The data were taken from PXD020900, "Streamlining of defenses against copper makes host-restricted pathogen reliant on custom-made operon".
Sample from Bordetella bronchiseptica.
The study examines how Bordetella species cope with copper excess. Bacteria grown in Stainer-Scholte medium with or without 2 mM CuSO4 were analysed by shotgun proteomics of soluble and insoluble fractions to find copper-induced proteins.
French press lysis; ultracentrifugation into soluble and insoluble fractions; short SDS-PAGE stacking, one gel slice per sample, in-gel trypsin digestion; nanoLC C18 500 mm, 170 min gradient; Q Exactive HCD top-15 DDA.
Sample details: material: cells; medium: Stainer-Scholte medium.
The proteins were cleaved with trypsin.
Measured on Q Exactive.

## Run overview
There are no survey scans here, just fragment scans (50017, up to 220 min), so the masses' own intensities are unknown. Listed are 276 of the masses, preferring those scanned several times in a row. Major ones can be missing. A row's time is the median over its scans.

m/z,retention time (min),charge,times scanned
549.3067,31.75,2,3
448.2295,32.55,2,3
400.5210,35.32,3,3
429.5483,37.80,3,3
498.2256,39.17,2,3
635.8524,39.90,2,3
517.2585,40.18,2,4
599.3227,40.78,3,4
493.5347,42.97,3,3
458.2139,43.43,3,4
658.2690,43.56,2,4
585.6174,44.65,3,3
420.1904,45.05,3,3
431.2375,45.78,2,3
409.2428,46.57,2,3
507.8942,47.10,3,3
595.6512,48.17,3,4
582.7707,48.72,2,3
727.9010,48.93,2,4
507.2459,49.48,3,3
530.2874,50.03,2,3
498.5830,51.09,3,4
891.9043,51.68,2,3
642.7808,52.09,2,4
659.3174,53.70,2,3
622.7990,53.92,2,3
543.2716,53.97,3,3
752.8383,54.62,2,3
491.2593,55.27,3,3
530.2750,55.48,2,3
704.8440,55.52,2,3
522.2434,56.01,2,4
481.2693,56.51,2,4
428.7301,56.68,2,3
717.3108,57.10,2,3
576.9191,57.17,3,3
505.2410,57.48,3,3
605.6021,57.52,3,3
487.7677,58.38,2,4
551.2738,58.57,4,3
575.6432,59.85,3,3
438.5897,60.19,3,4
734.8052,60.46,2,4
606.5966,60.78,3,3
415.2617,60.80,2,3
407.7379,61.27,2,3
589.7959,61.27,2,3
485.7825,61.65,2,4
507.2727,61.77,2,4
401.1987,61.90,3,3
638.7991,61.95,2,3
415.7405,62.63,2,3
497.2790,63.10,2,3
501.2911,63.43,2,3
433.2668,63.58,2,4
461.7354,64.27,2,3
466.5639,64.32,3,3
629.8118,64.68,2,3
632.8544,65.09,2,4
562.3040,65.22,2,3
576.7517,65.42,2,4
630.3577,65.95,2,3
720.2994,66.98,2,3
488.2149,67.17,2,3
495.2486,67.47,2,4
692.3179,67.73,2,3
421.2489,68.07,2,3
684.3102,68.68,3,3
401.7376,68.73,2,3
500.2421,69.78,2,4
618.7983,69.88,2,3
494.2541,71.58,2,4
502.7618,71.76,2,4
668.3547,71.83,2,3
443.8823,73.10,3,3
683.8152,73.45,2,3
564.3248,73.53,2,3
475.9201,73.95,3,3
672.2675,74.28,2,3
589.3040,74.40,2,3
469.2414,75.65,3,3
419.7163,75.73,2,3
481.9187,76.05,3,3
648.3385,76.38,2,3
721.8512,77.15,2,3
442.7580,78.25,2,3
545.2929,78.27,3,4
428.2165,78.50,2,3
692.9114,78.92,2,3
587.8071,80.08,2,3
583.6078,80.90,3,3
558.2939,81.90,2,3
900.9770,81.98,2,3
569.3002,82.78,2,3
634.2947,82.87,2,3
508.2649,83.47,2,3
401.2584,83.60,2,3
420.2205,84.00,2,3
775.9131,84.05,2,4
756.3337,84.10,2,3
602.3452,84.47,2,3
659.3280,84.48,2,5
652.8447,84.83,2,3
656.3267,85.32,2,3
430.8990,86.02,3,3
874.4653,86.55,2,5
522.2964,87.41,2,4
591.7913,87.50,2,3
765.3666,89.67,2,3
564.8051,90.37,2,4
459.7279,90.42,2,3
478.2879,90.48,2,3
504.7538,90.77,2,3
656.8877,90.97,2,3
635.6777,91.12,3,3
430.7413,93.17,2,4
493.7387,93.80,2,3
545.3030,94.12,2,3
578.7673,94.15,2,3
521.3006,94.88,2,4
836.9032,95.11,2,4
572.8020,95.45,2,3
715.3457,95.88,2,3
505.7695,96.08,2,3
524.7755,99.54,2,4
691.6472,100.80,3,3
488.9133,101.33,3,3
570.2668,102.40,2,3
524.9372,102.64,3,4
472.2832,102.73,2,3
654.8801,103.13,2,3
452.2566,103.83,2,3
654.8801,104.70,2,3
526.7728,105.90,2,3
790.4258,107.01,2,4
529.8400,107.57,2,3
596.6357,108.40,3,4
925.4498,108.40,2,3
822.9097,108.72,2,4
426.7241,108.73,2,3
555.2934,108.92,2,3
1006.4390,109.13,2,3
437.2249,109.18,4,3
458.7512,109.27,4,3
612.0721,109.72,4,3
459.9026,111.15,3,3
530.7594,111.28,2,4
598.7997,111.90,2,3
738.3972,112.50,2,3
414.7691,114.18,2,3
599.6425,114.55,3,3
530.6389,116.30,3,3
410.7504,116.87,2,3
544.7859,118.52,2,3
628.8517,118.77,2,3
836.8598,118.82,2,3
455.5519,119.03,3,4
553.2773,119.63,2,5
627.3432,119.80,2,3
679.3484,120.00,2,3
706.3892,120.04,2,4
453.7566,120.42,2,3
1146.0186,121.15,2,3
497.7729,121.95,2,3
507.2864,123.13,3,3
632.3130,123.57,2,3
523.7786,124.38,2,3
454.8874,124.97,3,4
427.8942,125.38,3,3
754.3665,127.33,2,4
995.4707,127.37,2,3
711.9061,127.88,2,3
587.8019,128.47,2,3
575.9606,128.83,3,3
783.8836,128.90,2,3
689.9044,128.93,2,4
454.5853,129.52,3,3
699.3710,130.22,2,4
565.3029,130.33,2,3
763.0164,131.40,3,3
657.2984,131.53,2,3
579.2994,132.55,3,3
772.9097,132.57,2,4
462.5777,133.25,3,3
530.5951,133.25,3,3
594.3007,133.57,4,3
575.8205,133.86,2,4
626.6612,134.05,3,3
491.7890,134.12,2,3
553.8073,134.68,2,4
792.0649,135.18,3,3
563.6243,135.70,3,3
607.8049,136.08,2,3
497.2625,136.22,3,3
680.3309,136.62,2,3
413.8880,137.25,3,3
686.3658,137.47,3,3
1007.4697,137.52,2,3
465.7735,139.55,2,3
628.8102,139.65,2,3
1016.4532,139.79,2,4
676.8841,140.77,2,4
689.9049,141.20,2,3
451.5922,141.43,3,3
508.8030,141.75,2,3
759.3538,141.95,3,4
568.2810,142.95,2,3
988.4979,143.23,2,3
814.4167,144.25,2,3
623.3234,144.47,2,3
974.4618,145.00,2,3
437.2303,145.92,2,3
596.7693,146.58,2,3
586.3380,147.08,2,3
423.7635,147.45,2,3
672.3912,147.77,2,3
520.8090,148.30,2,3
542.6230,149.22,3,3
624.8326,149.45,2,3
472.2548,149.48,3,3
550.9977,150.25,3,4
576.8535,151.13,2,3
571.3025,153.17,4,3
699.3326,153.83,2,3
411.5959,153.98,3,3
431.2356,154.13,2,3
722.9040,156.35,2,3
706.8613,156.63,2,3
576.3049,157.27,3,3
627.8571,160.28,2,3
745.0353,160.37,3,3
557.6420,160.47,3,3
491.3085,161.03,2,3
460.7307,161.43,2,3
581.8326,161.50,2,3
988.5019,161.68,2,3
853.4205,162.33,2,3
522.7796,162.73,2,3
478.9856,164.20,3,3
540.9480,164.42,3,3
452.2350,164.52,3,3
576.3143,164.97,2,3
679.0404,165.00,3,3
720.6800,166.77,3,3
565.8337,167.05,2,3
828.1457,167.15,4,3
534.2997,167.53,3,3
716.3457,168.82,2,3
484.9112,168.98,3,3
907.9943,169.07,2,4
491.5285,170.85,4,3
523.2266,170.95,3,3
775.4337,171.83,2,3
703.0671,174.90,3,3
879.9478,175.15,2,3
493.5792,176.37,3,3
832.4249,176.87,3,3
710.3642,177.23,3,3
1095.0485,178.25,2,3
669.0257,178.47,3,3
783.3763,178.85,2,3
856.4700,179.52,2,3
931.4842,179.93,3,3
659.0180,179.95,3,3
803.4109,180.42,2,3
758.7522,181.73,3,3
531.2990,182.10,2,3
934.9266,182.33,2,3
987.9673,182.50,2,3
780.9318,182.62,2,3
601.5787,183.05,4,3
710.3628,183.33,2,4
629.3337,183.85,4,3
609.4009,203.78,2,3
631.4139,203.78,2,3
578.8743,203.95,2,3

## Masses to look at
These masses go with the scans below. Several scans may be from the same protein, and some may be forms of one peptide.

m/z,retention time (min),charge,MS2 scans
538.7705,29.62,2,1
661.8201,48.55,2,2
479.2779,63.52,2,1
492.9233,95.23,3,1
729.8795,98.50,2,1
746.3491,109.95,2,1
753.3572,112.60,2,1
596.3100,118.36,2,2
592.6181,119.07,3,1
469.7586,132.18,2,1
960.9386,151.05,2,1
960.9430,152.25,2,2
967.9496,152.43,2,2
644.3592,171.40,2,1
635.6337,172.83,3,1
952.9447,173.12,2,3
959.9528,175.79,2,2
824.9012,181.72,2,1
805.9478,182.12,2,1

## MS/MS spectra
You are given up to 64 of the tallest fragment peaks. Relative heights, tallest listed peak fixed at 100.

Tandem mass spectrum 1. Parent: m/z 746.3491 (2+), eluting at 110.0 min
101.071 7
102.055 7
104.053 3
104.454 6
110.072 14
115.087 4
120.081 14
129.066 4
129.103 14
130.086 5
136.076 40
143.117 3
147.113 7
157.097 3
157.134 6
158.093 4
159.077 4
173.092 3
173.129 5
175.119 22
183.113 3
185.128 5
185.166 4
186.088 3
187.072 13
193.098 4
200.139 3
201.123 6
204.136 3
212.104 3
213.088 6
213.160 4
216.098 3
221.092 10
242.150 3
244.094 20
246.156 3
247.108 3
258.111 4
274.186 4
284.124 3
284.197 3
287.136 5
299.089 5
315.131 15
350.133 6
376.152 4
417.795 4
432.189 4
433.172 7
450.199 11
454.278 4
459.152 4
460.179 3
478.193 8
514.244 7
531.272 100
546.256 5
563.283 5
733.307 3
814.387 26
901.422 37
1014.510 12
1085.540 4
Fragment matches: 175.119 -> y1 | 274.186 -> y2 | 531.272 -> y4 | 814.387 -> y7 | 901.422 -> y8 | 1014.510 -> y9 | 1085.540 -> y10 | 221.092 -> b2 | 350.133 -> b3 | 478.193 -> b5 | 158.093 -> y1-NH3 | 514.244 -> y4-NH3 | 460.179 -> b5-H2O | 193.098 -> a2 | 450.199 -> a5 | 101.071 -> int. GA-CO | 129.066 -> int. GA | 157.134 -> int. AI-CO | 159.077 -> int. GE-CO | 173.129 -> int. IS-CO | 183.113 -> int. IS-H2O | 185.128 -> int. AI | 187.072 -> int. GE | 201.123 -> int. IS | 213.088 -> int. DP | 242.150 -> int. GAI | 244.094 -> int. GEG | 284.124 -> int. PAD | 315.131 -> int. GEGA | 102.055 -> immonium E | 136.076 -> immonium Y
Suggested sequence: YGEGAISPADPC[Carbamidomethyl]VR
Confidence in the match: 0.99
Source protein: Glutathione S-transferase (L490_0254, A0ABR4RCY8)

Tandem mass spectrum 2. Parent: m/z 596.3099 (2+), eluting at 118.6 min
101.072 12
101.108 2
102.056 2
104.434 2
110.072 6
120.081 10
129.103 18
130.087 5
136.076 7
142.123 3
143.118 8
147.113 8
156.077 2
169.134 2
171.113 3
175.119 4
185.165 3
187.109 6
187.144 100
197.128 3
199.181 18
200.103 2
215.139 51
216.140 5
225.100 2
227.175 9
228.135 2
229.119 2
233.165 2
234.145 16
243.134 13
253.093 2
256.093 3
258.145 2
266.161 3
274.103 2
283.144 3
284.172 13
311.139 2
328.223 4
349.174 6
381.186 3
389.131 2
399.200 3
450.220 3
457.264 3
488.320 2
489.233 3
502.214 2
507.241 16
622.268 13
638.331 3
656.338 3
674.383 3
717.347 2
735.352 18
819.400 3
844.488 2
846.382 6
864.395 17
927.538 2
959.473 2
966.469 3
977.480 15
Fragment matches: 147.113 -> y1 | 234.145 -> y2 | 349.174 -> y3 | 450.220 -> y4 | 507.241 -> y5 | 622.268 -> y6 | 735.352 -> y7 | 864.395 -> y8 | 977.480 -> y9 | 215.139 -> b2 | 328.223 -> b3 | 457.264 -> b4 | 129.103 -> y1-H2O | 130.087 -> y1-NH3 | 489.233 -> y5-H2O | 717.347 -> y7-H2O | 846.382 -> y8-H2O | 959.473 -> y9-H2O | 197.128 -> b2-H2O | 187.144 -> a2 | 199.181 -> int. LI-CO | 227.175 -> int. LI | 229.119 -> int. LD | 243.134 -> int. IE | 256.093 -> int. DGT-H2O | 274.103 -> int. DGT | 389.131 -> int. DGTD | 101.108 -> immonium K | 102.056 -> immonium E
Suggested sequence: TLIELDGTDSK
Confidence in the match: 0.99
Source protein: Enolase (eno, Q7WD75)

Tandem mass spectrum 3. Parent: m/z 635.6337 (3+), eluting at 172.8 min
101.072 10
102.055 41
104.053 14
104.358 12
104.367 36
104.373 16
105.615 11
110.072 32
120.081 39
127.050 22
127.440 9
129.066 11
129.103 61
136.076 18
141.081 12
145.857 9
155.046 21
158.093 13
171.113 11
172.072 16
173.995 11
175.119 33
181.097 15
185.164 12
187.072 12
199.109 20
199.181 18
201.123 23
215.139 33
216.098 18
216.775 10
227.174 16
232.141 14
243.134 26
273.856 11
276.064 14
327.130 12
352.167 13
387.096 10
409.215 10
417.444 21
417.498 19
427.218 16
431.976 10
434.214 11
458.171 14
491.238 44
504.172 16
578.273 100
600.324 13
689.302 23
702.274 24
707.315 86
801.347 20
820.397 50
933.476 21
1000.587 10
Fragment matches: 175.119 -> y1 | 232.141 -> y2 | 434.214 -> y4 | 491.238 -> y5 | 578.273 -> y6 | 707.315 -> y7 | 820.397 -> y8 | 933.476 -> y9 | 172.072 -> b2 | 158.093 -> y1-NH3 | 689.302 -> y7-H2O | 155.046 -> b2-NH3 | 352.167 -> b4-H2O | 216.098 -> int. SGA | 427.218 -> int. PTVE | 504.172 -> int. VEC[Carbamidomethyl]D | 702.274 -> int. PTVEC[Carbamidomethyl]D | 102.055 -> immonium E | 104.053 -> immonium M
Suggested sequence: GNPTVEC[Carbamidomethyl]DVLLESGAMGR
Confidence in the match: 0.99
Source protein: Enolase (eno, Q7WD75)

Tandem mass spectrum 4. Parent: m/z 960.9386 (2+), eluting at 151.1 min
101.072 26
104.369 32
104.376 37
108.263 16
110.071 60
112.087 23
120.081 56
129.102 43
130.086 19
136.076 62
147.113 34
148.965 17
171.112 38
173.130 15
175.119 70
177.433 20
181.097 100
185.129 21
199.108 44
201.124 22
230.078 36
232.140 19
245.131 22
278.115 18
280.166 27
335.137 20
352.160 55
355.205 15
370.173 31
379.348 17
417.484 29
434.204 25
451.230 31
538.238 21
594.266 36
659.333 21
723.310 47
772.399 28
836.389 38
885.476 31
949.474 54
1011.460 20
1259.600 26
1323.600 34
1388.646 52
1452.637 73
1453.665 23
Compared with scan 3, the neutral mass is about 15.98 Da heavier. The peaks in common include that scan's y1 and y2. Shifted by that mass: scan 3's y6 to 594.266, y7 to 723.310, y8 to 836.389, y9 to 949.474.
Fragment matches: 175.119 -> y1 | 232.140 -> y2 | 594.266 -> y6 | 723.310 -> y7 | 836.389 -> y8 | 949.474 -> y9 | 1323.600 -> y12 | 1452.637 -> y13 | 370.173 -> b4 | 885.476 -> y9-CH4SO | 1259.600 -> y12-CH4SO | 1388.646 -> y13-CH4SO | 352.160 -> b4-H2O | 451.230 -> b5-H2O | 1453.665 -> b14-H2O | 112.087 -> immonium R-NH3
Suggested sequence: GNPTVEC[Carbamidomethyl]DVLLESGAM[Oxidation]GR
Confidence in the match: 0.99
Source protein: Enolase (eno, Q7WD75)

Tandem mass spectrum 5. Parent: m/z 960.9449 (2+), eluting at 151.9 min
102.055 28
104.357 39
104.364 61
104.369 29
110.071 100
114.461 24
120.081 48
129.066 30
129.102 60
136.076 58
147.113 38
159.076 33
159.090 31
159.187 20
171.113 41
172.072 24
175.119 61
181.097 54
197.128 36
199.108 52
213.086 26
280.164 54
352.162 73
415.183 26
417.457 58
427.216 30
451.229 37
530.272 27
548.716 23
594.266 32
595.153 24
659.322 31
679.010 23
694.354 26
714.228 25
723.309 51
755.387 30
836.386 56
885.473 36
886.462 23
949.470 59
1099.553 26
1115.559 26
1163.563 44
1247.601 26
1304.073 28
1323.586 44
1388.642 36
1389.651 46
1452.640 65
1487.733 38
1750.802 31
The same precursor as scan 4. Recurring here: that scan's y1, y6, y7, y8, y9, y12 and y13.
Fragment matches: 175.119 -> y1 | 594.266 -> y6 | 723.309 -> y7 | 836.386 -> y8 | 949.470 -> y9 | 1163.563 -> y11 | 1323.586 -> y12 | 1452.640 -> y13 | 172.072 -> b2 | 885.473 -> y9-CH4SO | 1388.642 -> y13-CH4SO | 352.162 -> b4-H2O | 451.229 -> b5-H2O | 427.216 -> int. PTVE | 102.055 -> immonium E | 1389.651 -> y13-CH4SO 13C
Suggested sequence: GNPTVEC[Carbamidomethyl]DVLLESGAM[Oxidation]GR
Confidence in the match: 0.99
Source protein: Enolase (eno, Q7WD75)

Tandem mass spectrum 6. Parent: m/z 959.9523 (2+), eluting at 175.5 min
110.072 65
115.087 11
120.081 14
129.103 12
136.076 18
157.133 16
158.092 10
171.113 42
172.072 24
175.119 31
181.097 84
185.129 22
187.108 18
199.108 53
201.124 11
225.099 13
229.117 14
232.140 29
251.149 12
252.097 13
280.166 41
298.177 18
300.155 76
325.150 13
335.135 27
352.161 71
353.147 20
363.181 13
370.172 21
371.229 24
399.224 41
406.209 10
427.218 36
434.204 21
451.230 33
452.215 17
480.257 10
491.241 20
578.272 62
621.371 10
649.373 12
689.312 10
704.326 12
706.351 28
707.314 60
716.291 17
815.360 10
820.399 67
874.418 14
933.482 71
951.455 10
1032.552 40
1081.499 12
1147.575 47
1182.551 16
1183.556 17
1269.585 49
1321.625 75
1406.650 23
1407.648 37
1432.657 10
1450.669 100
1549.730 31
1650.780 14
Compared with scan 3, this peptide measures about 14.01 Da heavier. Recurring here: that scan's b2, y1, y2, y5, y6, y7, y8 and y9.
Fragment matches: 175.119 -> y1 | 232.140 -> y2 | 363.181 -> y3 | 491.241 -> y5 | 578.272 -> y6 | 707.314 -> y7 | 820.399 -> y8 | 933.482 -> y9 | 1032.552 -> y10 | 1147.575 -> y11 | 1321.625 -> y12 | 1450.669 -> y13 | 1549.730 -> y14 | 1650.780 -> y15 | 874.418 -> y16++ | 172.072 -> b2 | 370.172 -> b4 | 158.092 -> y1-NH3 | 1432.657 -> y13-H2O | 252.097 -> b3-NH3 | 352.161 -> b4-H2O | 353.147 -> b4-NH3 | 451.230 -> b5-H2O | 452.215 -> b5-NH3 | 1081.499 -> b10-H2O | 171.113 -> int. PT-CO | 181.097 -> int. PT-H2O | 199.108 -> int. PT | 201.124 -> int. TV | 229.117 -> int. VE | 280.166 -> int. PTV-H2O | 298.177 -> int. PTV | 427.218 -> int. PTVE | 716.291 -> int. PTVEC[Propionamide]D
Suggested sequence: GNPTVEC[Propionamide]DVLLESGAMGR
Confidence in the match: 0.90
Source protein: Enolase (eno, Q7WD75)

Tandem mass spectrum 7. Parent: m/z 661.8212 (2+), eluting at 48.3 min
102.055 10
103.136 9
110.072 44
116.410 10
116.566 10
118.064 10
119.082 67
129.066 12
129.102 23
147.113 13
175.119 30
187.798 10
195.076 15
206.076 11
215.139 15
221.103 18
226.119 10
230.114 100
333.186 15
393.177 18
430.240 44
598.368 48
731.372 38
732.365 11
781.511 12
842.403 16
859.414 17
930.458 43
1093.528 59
Fragment matches: 175.119 -> y1 | 333.186 -> y3 | 430.240 -> y4 | 731.372 -> y7 | 930.458 -> y9 | 1093.528 -> y10 | 230.114 -> b2 | 393.177 -> b3 | 842.403 -> y8-NH3 | 102.055 -> immonium E
Suggested sequence: TQYAQATEPASR
Confidence in the match: 0.99
Source protein: ABC transporter, substrate-binding protein, family 5 (L490_3035, A0ABR4RBU4)

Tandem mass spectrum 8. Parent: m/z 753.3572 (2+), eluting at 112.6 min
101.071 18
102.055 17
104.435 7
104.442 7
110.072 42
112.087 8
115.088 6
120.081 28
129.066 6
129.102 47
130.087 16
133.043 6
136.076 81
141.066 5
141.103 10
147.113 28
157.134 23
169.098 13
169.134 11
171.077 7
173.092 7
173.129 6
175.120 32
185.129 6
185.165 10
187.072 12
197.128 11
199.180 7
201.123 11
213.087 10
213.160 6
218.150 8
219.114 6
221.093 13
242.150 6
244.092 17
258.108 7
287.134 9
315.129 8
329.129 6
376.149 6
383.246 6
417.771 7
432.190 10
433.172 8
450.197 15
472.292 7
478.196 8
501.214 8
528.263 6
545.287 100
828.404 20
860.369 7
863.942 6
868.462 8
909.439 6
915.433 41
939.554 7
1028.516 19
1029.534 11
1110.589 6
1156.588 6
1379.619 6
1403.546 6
Against scan 1, the neutral mass is about 14.02 Da heavier. The peaks in common include scan 1's b2, b5 and y1. Shifted by that mass: that scan's y4 to 545.287, y7 to 828.404, y8 to 915.433, y9 to 1028.516.
Fragment matches: 175.120 -> y1 | 545.287 -> y4 | 828.404 -> y7 | 915.433 -> y8 | 1028.516 -> y9 | 1156.588 -> y11 | 221.093 -> b2 | 478.196 -> b5 | 528.263 -> y4-NH3 | 450.197 -> a5 | 242.150 -> int. GAI | 244.092 -> int. GEG | 258.108 -> int. EGA | 315.129 -> int. GEGA | 102.055 -> immonium E | 112.087 -> immonium R-NH3 | 136.076 -> immonium Y
Suggested sequence: YGEGAISPADPC[Propionamide]VR
Confidence in the match: 0.70
Lower-ranked matches: other 0.30
Source protein: Glutathione S-transferase (L490_0254, A0ABR4RCY8), if the peptide is right

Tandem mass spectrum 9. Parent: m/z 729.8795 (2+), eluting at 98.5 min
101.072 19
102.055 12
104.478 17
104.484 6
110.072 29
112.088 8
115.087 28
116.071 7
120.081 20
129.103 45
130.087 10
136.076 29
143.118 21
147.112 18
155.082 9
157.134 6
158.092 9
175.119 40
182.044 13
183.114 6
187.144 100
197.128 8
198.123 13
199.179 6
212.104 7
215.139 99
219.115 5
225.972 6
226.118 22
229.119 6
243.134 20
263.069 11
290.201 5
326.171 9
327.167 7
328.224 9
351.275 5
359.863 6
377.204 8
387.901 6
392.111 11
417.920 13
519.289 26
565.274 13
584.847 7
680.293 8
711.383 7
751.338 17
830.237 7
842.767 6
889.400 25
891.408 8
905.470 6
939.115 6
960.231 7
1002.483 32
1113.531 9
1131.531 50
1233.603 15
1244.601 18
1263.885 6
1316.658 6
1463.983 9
Fragment matches: 175.119 -> y1 | 519.289 -> y4 | 889.400 -> y8 | 1002.483 -> y9 | 1131.531 -> y10 | 1244.601 -> y11 | 215.139 -> b2 | 328.224 -> b3 | 158.092 -> y1-NH3 | 197.128 -> b2-H2O | 187.144 -> a2 | 229.119 -> int. LD | 243.134 -> int. IE | 102.055 -> immonium E | 112.088 -> immonium R-NH3
Suggested sequence: TLIELDGTD[Dehydrated]SKER
Confidence in the match: 0.40
Lower-ranked matches: TLIELD[Dehydrated]GTDSKER 0.40; TLIELDGT[Dehydrated]DSKER 0.05
Same sequence; the site is what is uncertain.
Source protein: Enolase (eno, Q7WD75)

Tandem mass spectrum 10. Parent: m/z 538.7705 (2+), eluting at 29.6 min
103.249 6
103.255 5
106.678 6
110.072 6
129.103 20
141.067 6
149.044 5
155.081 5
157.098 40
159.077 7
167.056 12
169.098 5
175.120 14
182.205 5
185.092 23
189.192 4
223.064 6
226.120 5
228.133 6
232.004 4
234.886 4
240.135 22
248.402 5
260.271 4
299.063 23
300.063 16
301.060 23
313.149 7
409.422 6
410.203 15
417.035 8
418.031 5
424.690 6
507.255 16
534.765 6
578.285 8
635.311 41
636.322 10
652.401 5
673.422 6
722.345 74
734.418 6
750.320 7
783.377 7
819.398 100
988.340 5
Fragment matches: 175.120 -> y1 | 507.255 -> y5 | 578.285 -> y6 | 635.311 -> y7 | 722.345 -> y8 | 819.398 -> y9 | 410.203 -> y9++ | 159.077 -> b2 | 141.067 -> b2-H2O | 240.135 -> b3-H2O | 157.098 -> int. PS-CO | 185.092 -> int. PS | 313.149 -> int. PSGA
Suggested sequence: ASVPSGASTGSR
Confidence in the match: 0.99
Source protein: Enolase (eno, Q7WD75)

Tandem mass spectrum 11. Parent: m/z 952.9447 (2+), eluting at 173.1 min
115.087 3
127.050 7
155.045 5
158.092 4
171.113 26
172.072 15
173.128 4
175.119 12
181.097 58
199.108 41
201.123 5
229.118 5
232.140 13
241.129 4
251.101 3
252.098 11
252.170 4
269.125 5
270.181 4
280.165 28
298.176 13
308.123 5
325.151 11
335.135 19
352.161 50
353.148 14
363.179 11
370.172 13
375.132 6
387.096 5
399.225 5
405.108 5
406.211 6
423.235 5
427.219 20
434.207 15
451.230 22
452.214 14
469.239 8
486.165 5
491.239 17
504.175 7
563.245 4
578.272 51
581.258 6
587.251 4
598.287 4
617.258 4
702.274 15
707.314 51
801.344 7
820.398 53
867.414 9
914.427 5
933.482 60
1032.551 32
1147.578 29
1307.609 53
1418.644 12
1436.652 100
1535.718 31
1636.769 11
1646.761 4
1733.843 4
The same neutral mass as scan 3, at another charge and at about the same time. The peaks in common include that scan's b2, y1, y2, y5, y6, y7, y8 and y9.
Fragment matches: 175.119 -> y1 | 232.140 -> y2 | 363.179 -> y3 | 491.239 -> y5 | 578.272 -> y6 | 707.314 -> y7 | 820.398 -> y8 | 933.482 -> y9 | 1032.551 -> y10 | 1147.578 -> y11 | 1307.609 -> y12 | 1436.652 -> y13 | 1535.718 -> y14 | 1636.769 -> y15 | 867.414 -> y16++ | 172.072 -> b2 | 269.125 -> b3 | 370.172 -> b4 | 469.239 -> b5 | 598.287 -> b6 | 158.092 -> y1-NH3 | 1418.644 -> y13-H2O | 155.045 -> b2-NH3 | 252.098 -> b3-NH3 | 352.161 -> b4-H2O | 353.148 -> b4-NH3 | 451.230 -> b5-H2O | 452.214 -> b5-NH3 | 581.258 -> b6-NH3 | 241.129 -> a3 | 171.113 -> int. PT-CO | 173.128 -> int. TV-CO | 181.097 -> int. PT-H2O | 199.108 -> int. PT | 201.123 -> int. TV | 229.118 -> int. VE | 280.165 -> int. PTV-H2O | 298.176 -> int. PTV | 375.132 -> int. C[Carbamidomethyl]DV | 387.096 -> int. EC[Carbamidomethyl]D-H2O | 405.108 -> int. EC[Carbamidomethyl]D | 427.219 -> int. PTVE | 504.175 -> int. VEC[Carbamidomethyl]D | 587.251 -> int. PTVEC[Carbamidomethyl] | 702.274 -> int. PTVEC[Carbamidomethyl]D
Suggested sequence: GNPTVEC[Carbamidomethyl]DVLLESGAMGR
Confidence in the match: 0.99
Source protein: Enolase (eno, Q7WD75)

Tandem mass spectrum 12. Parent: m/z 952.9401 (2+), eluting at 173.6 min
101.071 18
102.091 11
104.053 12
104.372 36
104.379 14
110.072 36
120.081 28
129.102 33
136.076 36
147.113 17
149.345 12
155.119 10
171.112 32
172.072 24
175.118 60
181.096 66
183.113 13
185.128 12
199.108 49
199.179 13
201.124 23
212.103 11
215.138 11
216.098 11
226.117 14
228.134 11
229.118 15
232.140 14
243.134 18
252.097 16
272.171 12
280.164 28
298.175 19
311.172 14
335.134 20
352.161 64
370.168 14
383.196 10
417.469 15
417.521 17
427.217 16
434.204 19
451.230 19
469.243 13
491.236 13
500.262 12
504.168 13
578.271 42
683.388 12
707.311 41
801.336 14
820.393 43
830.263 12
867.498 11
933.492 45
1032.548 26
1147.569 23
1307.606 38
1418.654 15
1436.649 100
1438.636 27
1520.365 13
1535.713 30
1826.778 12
Same precursor as scan 11. Recurring here: that scan's y7, y8, y9, y10, y11, y12, y13 and y14.
Fragment matches: 175.118 -> y1 | 232.140 -> y2 | 491.236 -> y5 | 578.271 -> y6 | 707.311 -> y7 | 820.393 -> y8 | 933.492 -> y9 | 1032.548 -> y10 | 1147.569 -> y11 | 1307.606 -> y12 | 1436.649 -> y13 | 1535.713 -> y14 | 172.072 -> b2 | 370.168 -> b4 | 469.243 -> b5 | 1418.654 -> y13-H2O | 252.097 -> b3-NH3 | 352.161 -> b4-H2O | 451.230 -> b5-H2O | 171.112 -> int. PT-CO | 181.096 -> int. PT-H2O | 183.113 -> int. TV-H2O | 199.108 -> int. PT | 201.124 -> int. TV | 212.103 -> int. NP | 215.138 -> int. LE-CO | 216.098 -> int. SGA | 229.118 -> int. VE | 243.134 -> int. LE | 280.164 -> int. PTV-H2O | 298.175 -> int. PTV | 427.217 -> int. PTVE | 104.053 -> immonium M
Suggested sequence: GNPTVEC[Carbamidomethyl]DVLLESGAMGR
Confidence in the match: 0.90
Source protein: Enolase (eno, Q7WD75)

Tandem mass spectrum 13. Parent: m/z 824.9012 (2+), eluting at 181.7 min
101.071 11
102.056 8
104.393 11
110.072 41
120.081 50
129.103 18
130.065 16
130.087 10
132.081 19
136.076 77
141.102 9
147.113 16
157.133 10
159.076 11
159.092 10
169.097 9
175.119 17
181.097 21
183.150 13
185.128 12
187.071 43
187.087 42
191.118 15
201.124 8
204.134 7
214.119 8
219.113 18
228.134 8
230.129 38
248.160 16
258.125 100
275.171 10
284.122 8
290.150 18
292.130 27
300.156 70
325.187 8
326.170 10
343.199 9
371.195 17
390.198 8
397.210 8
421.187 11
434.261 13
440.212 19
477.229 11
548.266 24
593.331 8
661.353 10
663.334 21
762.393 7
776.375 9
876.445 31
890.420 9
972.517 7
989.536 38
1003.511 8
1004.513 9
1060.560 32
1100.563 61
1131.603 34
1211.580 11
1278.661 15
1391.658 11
Fragment matches: 147.113 -> y1 | 204.134 -> y2 | 275.171 -> y3 | 390.198 -> y4 | 477.229 -> y5 | 548.266 -> y6 | 661.353 -> y7 | 776.375 -> y8 | 890.420 -> y9 | 1003.511 -> y10 | 1100.563 -> y11 | 258.125 -> b2 | 421.187 -> b3 | 129.103 -> y1-H2O | 130.087 -> y1-NH3 | 1211.580 -> y12-NH3 | 230.129 -> a2 | 325.187 -> int. PLN | 440.212 -> int. PLND | 101.071 -> immonium Q | 136.076 -> immonium Y | 159.092 -> immonium W | 1004.513 -> y10 13C
Suggested sequence: AWYQPLNDIASDAGK
Confidence in the match: 0.99
Source protein: Biotin/lipoate A/B protein ligase family protein (L490_2706, A0ABR4RKN7)
Looks chimeric with: GELAFAAINVNDSVTK/2 at m/z 824.93, with 187.071 -> b2 | 248.160 -> y2 | 300.156 -> b3 | 371.195 -> b4 | 434.261 -> y4 | 663.334 -> y6 | 876.445 -> y8 | 1060.560 -> y10 | 1131.603 -> y11 | 1278.661 -> y12

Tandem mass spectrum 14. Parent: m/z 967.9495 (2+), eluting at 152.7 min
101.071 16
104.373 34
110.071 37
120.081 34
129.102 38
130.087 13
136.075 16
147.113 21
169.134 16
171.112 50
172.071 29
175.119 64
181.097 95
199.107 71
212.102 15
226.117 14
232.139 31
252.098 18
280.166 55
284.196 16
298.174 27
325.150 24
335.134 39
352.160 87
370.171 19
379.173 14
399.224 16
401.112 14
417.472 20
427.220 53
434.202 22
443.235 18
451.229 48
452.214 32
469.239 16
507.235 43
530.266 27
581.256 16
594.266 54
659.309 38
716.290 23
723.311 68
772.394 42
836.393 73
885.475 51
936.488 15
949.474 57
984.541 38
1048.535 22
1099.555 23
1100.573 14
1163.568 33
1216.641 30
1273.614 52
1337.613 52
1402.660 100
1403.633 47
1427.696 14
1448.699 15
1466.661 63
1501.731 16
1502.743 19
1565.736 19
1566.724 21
Relative to scan 5, the neutral mass is about 14.01 Da heavier. Recurring here: scan 5's b2, y1, y6, y7, y8, y9 and y11. Moved by the same mass: scan 5's y12 to 1337.613, y13 to 1466.661.
Fragment matches: 175.119 -> y1 | 232.139 -> y2 | 379.173 -> y3 | 507.235 -> y5 | 594.266 -> y6 | 723.311 -> y7 | 836.393 -> y8 | 949.474 -> y9 | 1048.535 -> y10 | 1163.568 -> y11 | 1337.613 -> y12 | 1466.661 -> y13 | 1565.736 -> y14 | 172.071 -> b2 | 370.171 -> b4 | 469.239 -> b5 | 443.235 -> y5-CH4SO | 530.266 -> y6-CH4SO | 659.309 -> y7-CH4SO | 772.394 -> y8-CH4SO | 885.475 -> y9-CH4SO | 984.541 -> y10-CH4SO | 1273.614 -> y12-CH4SO | 1402.660 -> y13-CH4SO | 1501.731 -> y14-CH4SO | 252.098 -> b3-NH3 | 352.160 -> b4-H2O | 451.229 -> b5-H2O | 452.214 -> b5-NH3 | 581.256 -> b6-NH3 | 280.166 -> int. PTV-H2O | 298.174 -> int. PTV | 427.220 -> int. PTVE | 716.290 -> int. PTVEC[Propionamide]D | 1502.743 -> y14-CH4SO 13C
Suggested sequence: GNPTVEC[Propionamide]DVLLESGAM[Oxidation]GR
Confidence in the match: 0.90
Source protein: Enolase (eno, Q7WD75)

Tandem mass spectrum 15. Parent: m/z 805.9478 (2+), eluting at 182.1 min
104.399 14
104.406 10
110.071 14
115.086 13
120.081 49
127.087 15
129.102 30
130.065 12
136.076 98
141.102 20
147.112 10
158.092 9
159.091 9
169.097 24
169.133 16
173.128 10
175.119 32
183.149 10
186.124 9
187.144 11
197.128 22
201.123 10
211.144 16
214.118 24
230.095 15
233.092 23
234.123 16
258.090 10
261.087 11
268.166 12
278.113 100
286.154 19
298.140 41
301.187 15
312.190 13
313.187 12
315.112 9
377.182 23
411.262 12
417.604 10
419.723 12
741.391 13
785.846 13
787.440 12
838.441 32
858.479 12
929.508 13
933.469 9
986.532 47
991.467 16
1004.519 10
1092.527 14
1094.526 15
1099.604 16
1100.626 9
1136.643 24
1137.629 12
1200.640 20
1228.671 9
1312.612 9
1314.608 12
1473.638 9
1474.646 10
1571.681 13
Fragment matches: 175.119 -> y1 | 787.440 -> y7 | 858.479 -> y8 | 929.508 -> y9 | 986.532 -> y10 | 1099.604 -> y11 | 1228.671 -> y12 | 312.190 -> b3 | 158.092 -> y1-NH3 | 286.154 -> y2-NH3 | 197.128 -> b2-H2O | 187.144 -> a2
Suggested sequence: LTPAEIGAATLQAAQR
Confidence in the match: 0.99
Source protein: Biotin/lipoate A/B protein ligase family protein (L490_2706, A0ABR4RKN7)

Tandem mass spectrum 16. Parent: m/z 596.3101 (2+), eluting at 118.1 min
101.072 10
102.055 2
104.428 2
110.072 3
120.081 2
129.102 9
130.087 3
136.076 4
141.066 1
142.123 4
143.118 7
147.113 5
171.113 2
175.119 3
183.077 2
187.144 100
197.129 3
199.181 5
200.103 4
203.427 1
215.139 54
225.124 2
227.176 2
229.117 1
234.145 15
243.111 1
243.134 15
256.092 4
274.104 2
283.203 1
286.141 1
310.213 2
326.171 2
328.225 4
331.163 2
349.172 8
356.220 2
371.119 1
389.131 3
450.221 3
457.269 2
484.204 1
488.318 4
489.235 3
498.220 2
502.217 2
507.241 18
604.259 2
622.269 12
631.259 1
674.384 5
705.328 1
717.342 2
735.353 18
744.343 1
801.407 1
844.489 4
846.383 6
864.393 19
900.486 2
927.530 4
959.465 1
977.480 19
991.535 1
The same precursor as scan 2. Recurring here: scan 2's y2, y3, y4, y5, y6, y7, y8 and y9.
Fragment matches: 147.113 -> y1 | 234.145 -> y2 | 349.172 -> y3 | 450.221 -> y4 | 507.241 -> y5 | 622.269 -> y6 | 735.353 -> y7 | 864.393 -> y8 | 977.480 -> y9 | 215.139 -> b2 | 328.225 -> b3 | 457.269 -> b4 | 129.102 -> y1-H2O | 130.087 -> y1-NH3 | 331.163 -> y3-H2O | 604.259 -> y6-H2O | 717.342 -> y7-H2O | 846.383 -> y8-H2O | 959.465 -> y9-H2O | 197.129 -> b2-H2O | 310.213 -> b3-H2O | 187.144 -> a2 | 199.181 -> int. LI-CO | 225.124 -> int. IE-H2O | 227.176 -> int. LI | 229.117 -> int. LD | 243.134 -> int. IE | 256.092 -> int. DGT-H2O | 274.104 -> int. DGT | 286.141 -> int. LDG | 356.220 -> int. LIE | 389.131 -> int. DGTD | 102.055 -> immonium E
Suggested sequence: TLIELDGTDSK
Confidence in the match: 0.99
Source protein: Enolase (eno, Q7WD75)

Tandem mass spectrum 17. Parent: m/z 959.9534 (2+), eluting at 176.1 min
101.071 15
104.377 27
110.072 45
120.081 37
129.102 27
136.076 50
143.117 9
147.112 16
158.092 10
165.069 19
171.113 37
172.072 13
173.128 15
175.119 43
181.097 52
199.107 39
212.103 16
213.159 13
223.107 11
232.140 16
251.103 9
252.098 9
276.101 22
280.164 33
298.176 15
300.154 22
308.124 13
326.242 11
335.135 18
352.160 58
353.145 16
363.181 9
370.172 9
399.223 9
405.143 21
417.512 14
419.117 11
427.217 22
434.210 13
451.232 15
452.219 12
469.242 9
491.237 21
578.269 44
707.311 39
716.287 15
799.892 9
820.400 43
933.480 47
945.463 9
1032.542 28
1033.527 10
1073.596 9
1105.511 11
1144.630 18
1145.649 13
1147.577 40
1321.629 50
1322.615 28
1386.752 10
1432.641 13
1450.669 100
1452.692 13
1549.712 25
Same precursor as scan 6. The peaks in common include scan 6's y7, y8, y9, y10, y11, y12, y13 and y14.
Fragment matches: 175.119 -> y1 | 232.140 -> y2 | 363.181 -> y3 | 434.210 -> y4 | 491.237 -> y5 | 578.269 -> y6 | 707.311 -> y7 | 820.400 -> y8 | 933.480 -> y9 | 1032.542 -> y10 | 1147.577 -> y11 | 1321.629 -> y12 | 1450.669 -> y13 | 1549.712 -> y14 | 172.072 -> b2 | 370.172 -> b4 | 469.242 -> b5 | 158.092 -> y1-NH3 | 1432.641 -> y13-H2O | 252.098 -> b3-NH3 | 352.160 -> b4-H2O | 353.145 -> b4-NH3 | 451.232 -> b5-H2O | 452.219 -> b5-NH3 | 171.113 -> int. PT-CO | 181.097 -> int. PT-H2O | 199.107 -> int. PT | 212.103 -> int. NP | 213.159 -> int. VL | 280.164 -> int. PTV-H2O | 298.176 -> int. PTV | 326.242 -> int. VLL | 427.217 -> int. PTVE | 716.287 -> int. PTVEC[Propionamide]D
Suggested sequence: GNPTVEC[Propionamide]DVLLESGAMGR
Confidence in the match: 0.90
Source protein: Enolase (eno, Q7WD75)

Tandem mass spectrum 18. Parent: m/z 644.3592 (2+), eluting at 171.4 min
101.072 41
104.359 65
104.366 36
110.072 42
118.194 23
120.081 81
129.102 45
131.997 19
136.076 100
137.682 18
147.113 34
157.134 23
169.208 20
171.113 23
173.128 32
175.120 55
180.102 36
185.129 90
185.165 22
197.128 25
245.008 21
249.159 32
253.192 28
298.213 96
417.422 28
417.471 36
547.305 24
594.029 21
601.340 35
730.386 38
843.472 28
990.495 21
Fragment matches: 175.120 -> y1 | 601.340 -> y6 | 730.386 -> y7 | 843.472 -> y8 | 990.495 -> y9 | 185.129 -> b2 | 298.213 -> b3 | 157.134 -> a2
Suggested sequence: IALM[Oxidation]LENALAGR
Confidence in the match: 0.99
Source protein: Glutathione S-transferase (L490_0254, A0ABR4RCY8)

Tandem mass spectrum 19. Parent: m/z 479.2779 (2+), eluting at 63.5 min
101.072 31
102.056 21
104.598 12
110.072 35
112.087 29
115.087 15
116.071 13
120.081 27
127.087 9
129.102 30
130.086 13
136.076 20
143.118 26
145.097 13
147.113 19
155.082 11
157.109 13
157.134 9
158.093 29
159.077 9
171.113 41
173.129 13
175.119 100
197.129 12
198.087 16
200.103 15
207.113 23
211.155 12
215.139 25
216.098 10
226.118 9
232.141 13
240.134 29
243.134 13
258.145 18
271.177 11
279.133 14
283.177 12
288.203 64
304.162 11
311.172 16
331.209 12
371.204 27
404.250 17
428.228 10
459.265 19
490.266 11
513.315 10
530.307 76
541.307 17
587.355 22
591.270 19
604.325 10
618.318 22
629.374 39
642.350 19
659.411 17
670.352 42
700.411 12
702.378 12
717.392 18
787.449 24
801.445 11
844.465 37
Fragment matches: 175.119 -> y1 | 232.141 -> y2 | 331.209 -> y3 | 459.265 -> y4 | 530.307 -> y5 | 629.374 -> y6 | 700.411 -> y7 | 787.449 -> y8 | 844.465 -> y9 | 171.113 -> b2 | 258.145 -> b3 | 157.109 -> y1-H2O | 158.093 -> y1-NH3 | 240.134 -> b3-H2O | 311.172 -> b4-H2O | 143.118 -> a2 | 198.087 -> int. GSA-H2O | 216.098 -> int. GSA | 101.072 -> immonium Q | 112.087 -> immonium R-NH3
Suggested sequence: LGSAVAQVGR
Confidence in the match: 0.99
Source protein: 4-phosphoerythronate dehydrogenase (pdxB_6, A0ABR4RMF1)

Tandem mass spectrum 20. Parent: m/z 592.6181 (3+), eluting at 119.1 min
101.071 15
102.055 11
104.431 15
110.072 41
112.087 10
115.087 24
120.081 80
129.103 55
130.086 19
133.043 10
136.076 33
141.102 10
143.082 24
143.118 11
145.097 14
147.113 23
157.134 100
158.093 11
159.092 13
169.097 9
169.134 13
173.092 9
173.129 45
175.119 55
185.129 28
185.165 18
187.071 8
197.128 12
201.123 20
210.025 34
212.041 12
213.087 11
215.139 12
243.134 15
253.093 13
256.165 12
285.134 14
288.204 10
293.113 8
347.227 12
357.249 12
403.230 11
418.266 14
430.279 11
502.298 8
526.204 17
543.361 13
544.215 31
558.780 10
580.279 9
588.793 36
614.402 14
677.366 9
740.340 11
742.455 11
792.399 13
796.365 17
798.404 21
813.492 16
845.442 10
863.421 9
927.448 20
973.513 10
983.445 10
Fragment matches: 147.113 -> y1 | 347.227 -> y3 | 418.266 -> y4 | 677.366 -> y6 | 792.399 -> y7 | 863.421 -> y8 | 285.134 -> b2 | 544.215 -> b5 | 740.340 -> b7 | 983.445 -> b10 | 129.103 -> y1-H2O | 130.086 -> y1-NH3 | 201.123 -> y4-NH3++ | 558.780 -> y11-H2O++ | 526.204 -> b5-H2O | 110.072 -> immonium H | 120.081 -> immonium F | 133.043 -> immonium C(cam)
Suggested sequence: FHDGSPVTAADC[Carbamidomethyl]VASIK isolated at M+1
Confidence in the match: 0.99
Source protein: ABC transporter, substrate-binding protein, family 5 (L490_3035, A0ABR4RBU4)

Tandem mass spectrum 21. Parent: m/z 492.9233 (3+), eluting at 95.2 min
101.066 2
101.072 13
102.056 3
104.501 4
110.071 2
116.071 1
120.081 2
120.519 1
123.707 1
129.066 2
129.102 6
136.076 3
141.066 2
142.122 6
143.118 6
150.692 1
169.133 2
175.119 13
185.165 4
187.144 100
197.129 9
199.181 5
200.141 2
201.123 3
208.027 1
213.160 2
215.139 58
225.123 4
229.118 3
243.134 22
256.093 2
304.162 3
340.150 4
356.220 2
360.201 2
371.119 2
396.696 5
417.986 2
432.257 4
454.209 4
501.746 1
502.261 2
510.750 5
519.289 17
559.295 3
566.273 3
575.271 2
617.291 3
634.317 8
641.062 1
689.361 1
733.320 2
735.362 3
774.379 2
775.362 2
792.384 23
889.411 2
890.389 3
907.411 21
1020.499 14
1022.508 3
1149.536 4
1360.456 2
Relative to scan 16, this peptide measures about 285.14 Da heavier. Recurring here: scan 16's b2. Moved by the same mass: scan 16's y1 to 432.257 (y3 here), y2 to 519.289 (y4 here), y3 to 634.317 (y5 here), y4 to 735.362 (y6 here), y5 to 792.384 (y7 here).
Fragment matches: 175.119 -> y1 | 304.162 -> y2 | 432.257 -> y3 | 519.289 -> y4 | 634.317 -> y5 | 735.362 -> y6 | 792.384 -> y7 | 396.696 -> y7++ | 907.411 -> y8 | 454.209 -> y8++ | 1020.499 -> y9 | 510.750 -> y9++ | 1149.536 -> y10 | 575.271 -> y10++ | 215.139 -> b2 | 502.261 -> y4-NH3 | 617.291 -> y5-NH3 | 774.379 -> y7-H2O | 775.362 -> y7-NH3 | 890.389 -> y8-NH3 | 501.746 -> y9-H2O++ | 566.273 -> y10-H2O++ | 197.129 -> b2-H2O | 187.144 -> a2 | 201.123 -> int. LD-CO | 225.123 -> int. IE-H2O | 229.118 -> int. LD | 243.134 -> int. IE | 356.220 -> int. LIE | 102.056 -> immonium E
Suggested sequence: TLIELDGTDSKER
Confidence in the match: 0.99
Source protein: Enolase (eno, Q7WD75)

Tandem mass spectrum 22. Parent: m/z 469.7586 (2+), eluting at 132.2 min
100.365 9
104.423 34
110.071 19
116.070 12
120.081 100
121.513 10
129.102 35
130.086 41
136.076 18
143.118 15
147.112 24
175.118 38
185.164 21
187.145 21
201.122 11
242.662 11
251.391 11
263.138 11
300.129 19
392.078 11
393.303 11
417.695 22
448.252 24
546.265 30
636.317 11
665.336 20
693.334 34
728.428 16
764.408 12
Fragment matches: -
Suggested sequence: no confident match

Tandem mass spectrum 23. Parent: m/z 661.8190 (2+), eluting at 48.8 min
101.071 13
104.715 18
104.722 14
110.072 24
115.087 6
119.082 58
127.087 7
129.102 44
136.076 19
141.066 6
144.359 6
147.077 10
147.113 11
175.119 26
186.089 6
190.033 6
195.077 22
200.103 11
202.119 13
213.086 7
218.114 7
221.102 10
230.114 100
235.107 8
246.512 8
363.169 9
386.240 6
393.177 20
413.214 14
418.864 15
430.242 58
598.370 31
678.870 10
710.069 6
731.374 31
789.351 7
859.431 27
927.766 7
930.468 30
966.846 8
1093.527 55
The same precursor as scan 7. Recurring here: that scan's b2, b3, y1, y4, y7, y9 and y10.
Fragment matches: 175.119 -> y1 | 430.242 -> y4 | 731.374 -> y7 | 859.431 -> y8 | 930.468 -> y9 | 1093.527 -> y10 | 230.114 -> b2 | 393.177 -> b3 | 413.214 -> y4-NH3 | 213.086 -> b2-NH3 | 202.119 -> a2 | 200.103 -> int. AQ | 235.107 -> int. YA | 363.169 -> int. QYA | 101.071 -> immonium Q | 136.076 -> immonium Y
Suggested sequence: TQYAQATEPASR
Confidence in the match: 0.99
Source protein: ABC transporter, substrate-binding protein, family 5 (L490_3035, A0ABR4RBU4)

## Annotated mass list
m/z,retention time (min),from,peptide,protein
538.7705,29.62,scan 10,ASVPSGASTGSR,eno
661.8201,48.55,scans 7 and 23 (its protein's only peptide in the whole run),TQYAQATEPASR,"ABC transporter, substrate-binding protein, family 5 (A0ABR4RBU4) (rests on one peptide)"
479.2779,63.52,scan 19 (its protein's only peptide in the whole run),LGSAVAQVGR,4-phosphoerythronate dehydrogenase (A0ABR4RMF1) (rests on one peptide)
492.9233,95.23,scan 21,TLIELDGTDSKER,eno
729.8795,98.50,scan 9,TLIELDGTD[Dehydrated]SKER (site uncertain),eno
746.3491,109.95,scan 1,YGEGAISPADPC[Carbamidomethyl]VR,Glutathione S-transferase (A0ABR4RCY8)
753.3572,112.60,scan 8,YGEGAISPADPC[Propionamide]VR (uncertain),"Glutathione S-transferase (A0ABR4RCY8), if the peptide is right"
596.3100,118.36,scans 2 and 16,TLIELDGTDSK,eno
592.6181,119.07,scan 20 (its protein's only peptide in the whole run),FHDGSPVTAADC[Carbamidomethyl]VASIK isolated at M+1,"ABC transporter, substrate-binding protein, family 5 (A0ABR4RBU4) (rests on one peptide)"
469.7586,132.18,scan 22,unknown,-
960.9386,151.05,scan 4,GNPTVEC[Carbamidomethyl]DVLLESGAM[Oxidation]GR,eno
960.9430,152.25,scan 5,GNPTVEC[Carbamidomethyl]DVLLESGAM[Oxidation]GR,eno
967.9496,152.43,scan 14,GNPTVEC[Propionamide]DVLLESGAM[Oxidation]GR,eno
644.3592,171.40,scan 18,IALM[Oxidation]LENALAGR,Glutathione S-transferase (A0ABR4RCY8)
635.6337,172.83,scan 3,GNPTVEC[Carbamidomethyl]DVLLESGAMGR,eno
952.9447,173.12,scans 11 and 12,GNPTVEC[Carbamidomethyl]DVLLESGAMGR,eno
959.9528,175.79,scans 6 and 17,GNPTVEC[Propionamide]DVLLESGAMGR,eno
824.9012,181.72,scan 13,AWYQPLNDIASDAGK,Biotin/lipoate A/B protein ligase family protein (A0ABR4RKN7)
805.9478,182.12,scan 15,LTPAEIGAATLQAAQR,Biotin/lipoate A/B protein ligase family protein (A0ABR4RKN7)

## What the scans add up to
- Scans 1 and 18: 2 peptides of Glutathione S-transferase (L490_0254, A0ABR4RCY8). These scans cover residues 77-90 and 138-149 of its 206 residues. Scan 8 may belong here too.
- Scans 2, 3, 4, 5, 6, 9, 10, 11, 12, 14, 16, 17 and 21: 4 peptides of Enolase (eno, Q7WD75). These scans cover residues 17-46 and 93-105 of its 428 residues.
- Scans 7, 20 and 23: 2 peptides of ABC transporter, substrate-binding protein, family 5 (L490_3035, A0ABR4RBU4). These scans cover residues 97-113 and 463-474 of its 524 residues.
- Scans 13 and 15: 2 peptides of Biotin/lipoate A/B protein ligase family protein (L490_2706, A0ABR4RKN7). These scans cover residues 134-148 and 227-242 of its 258 residues.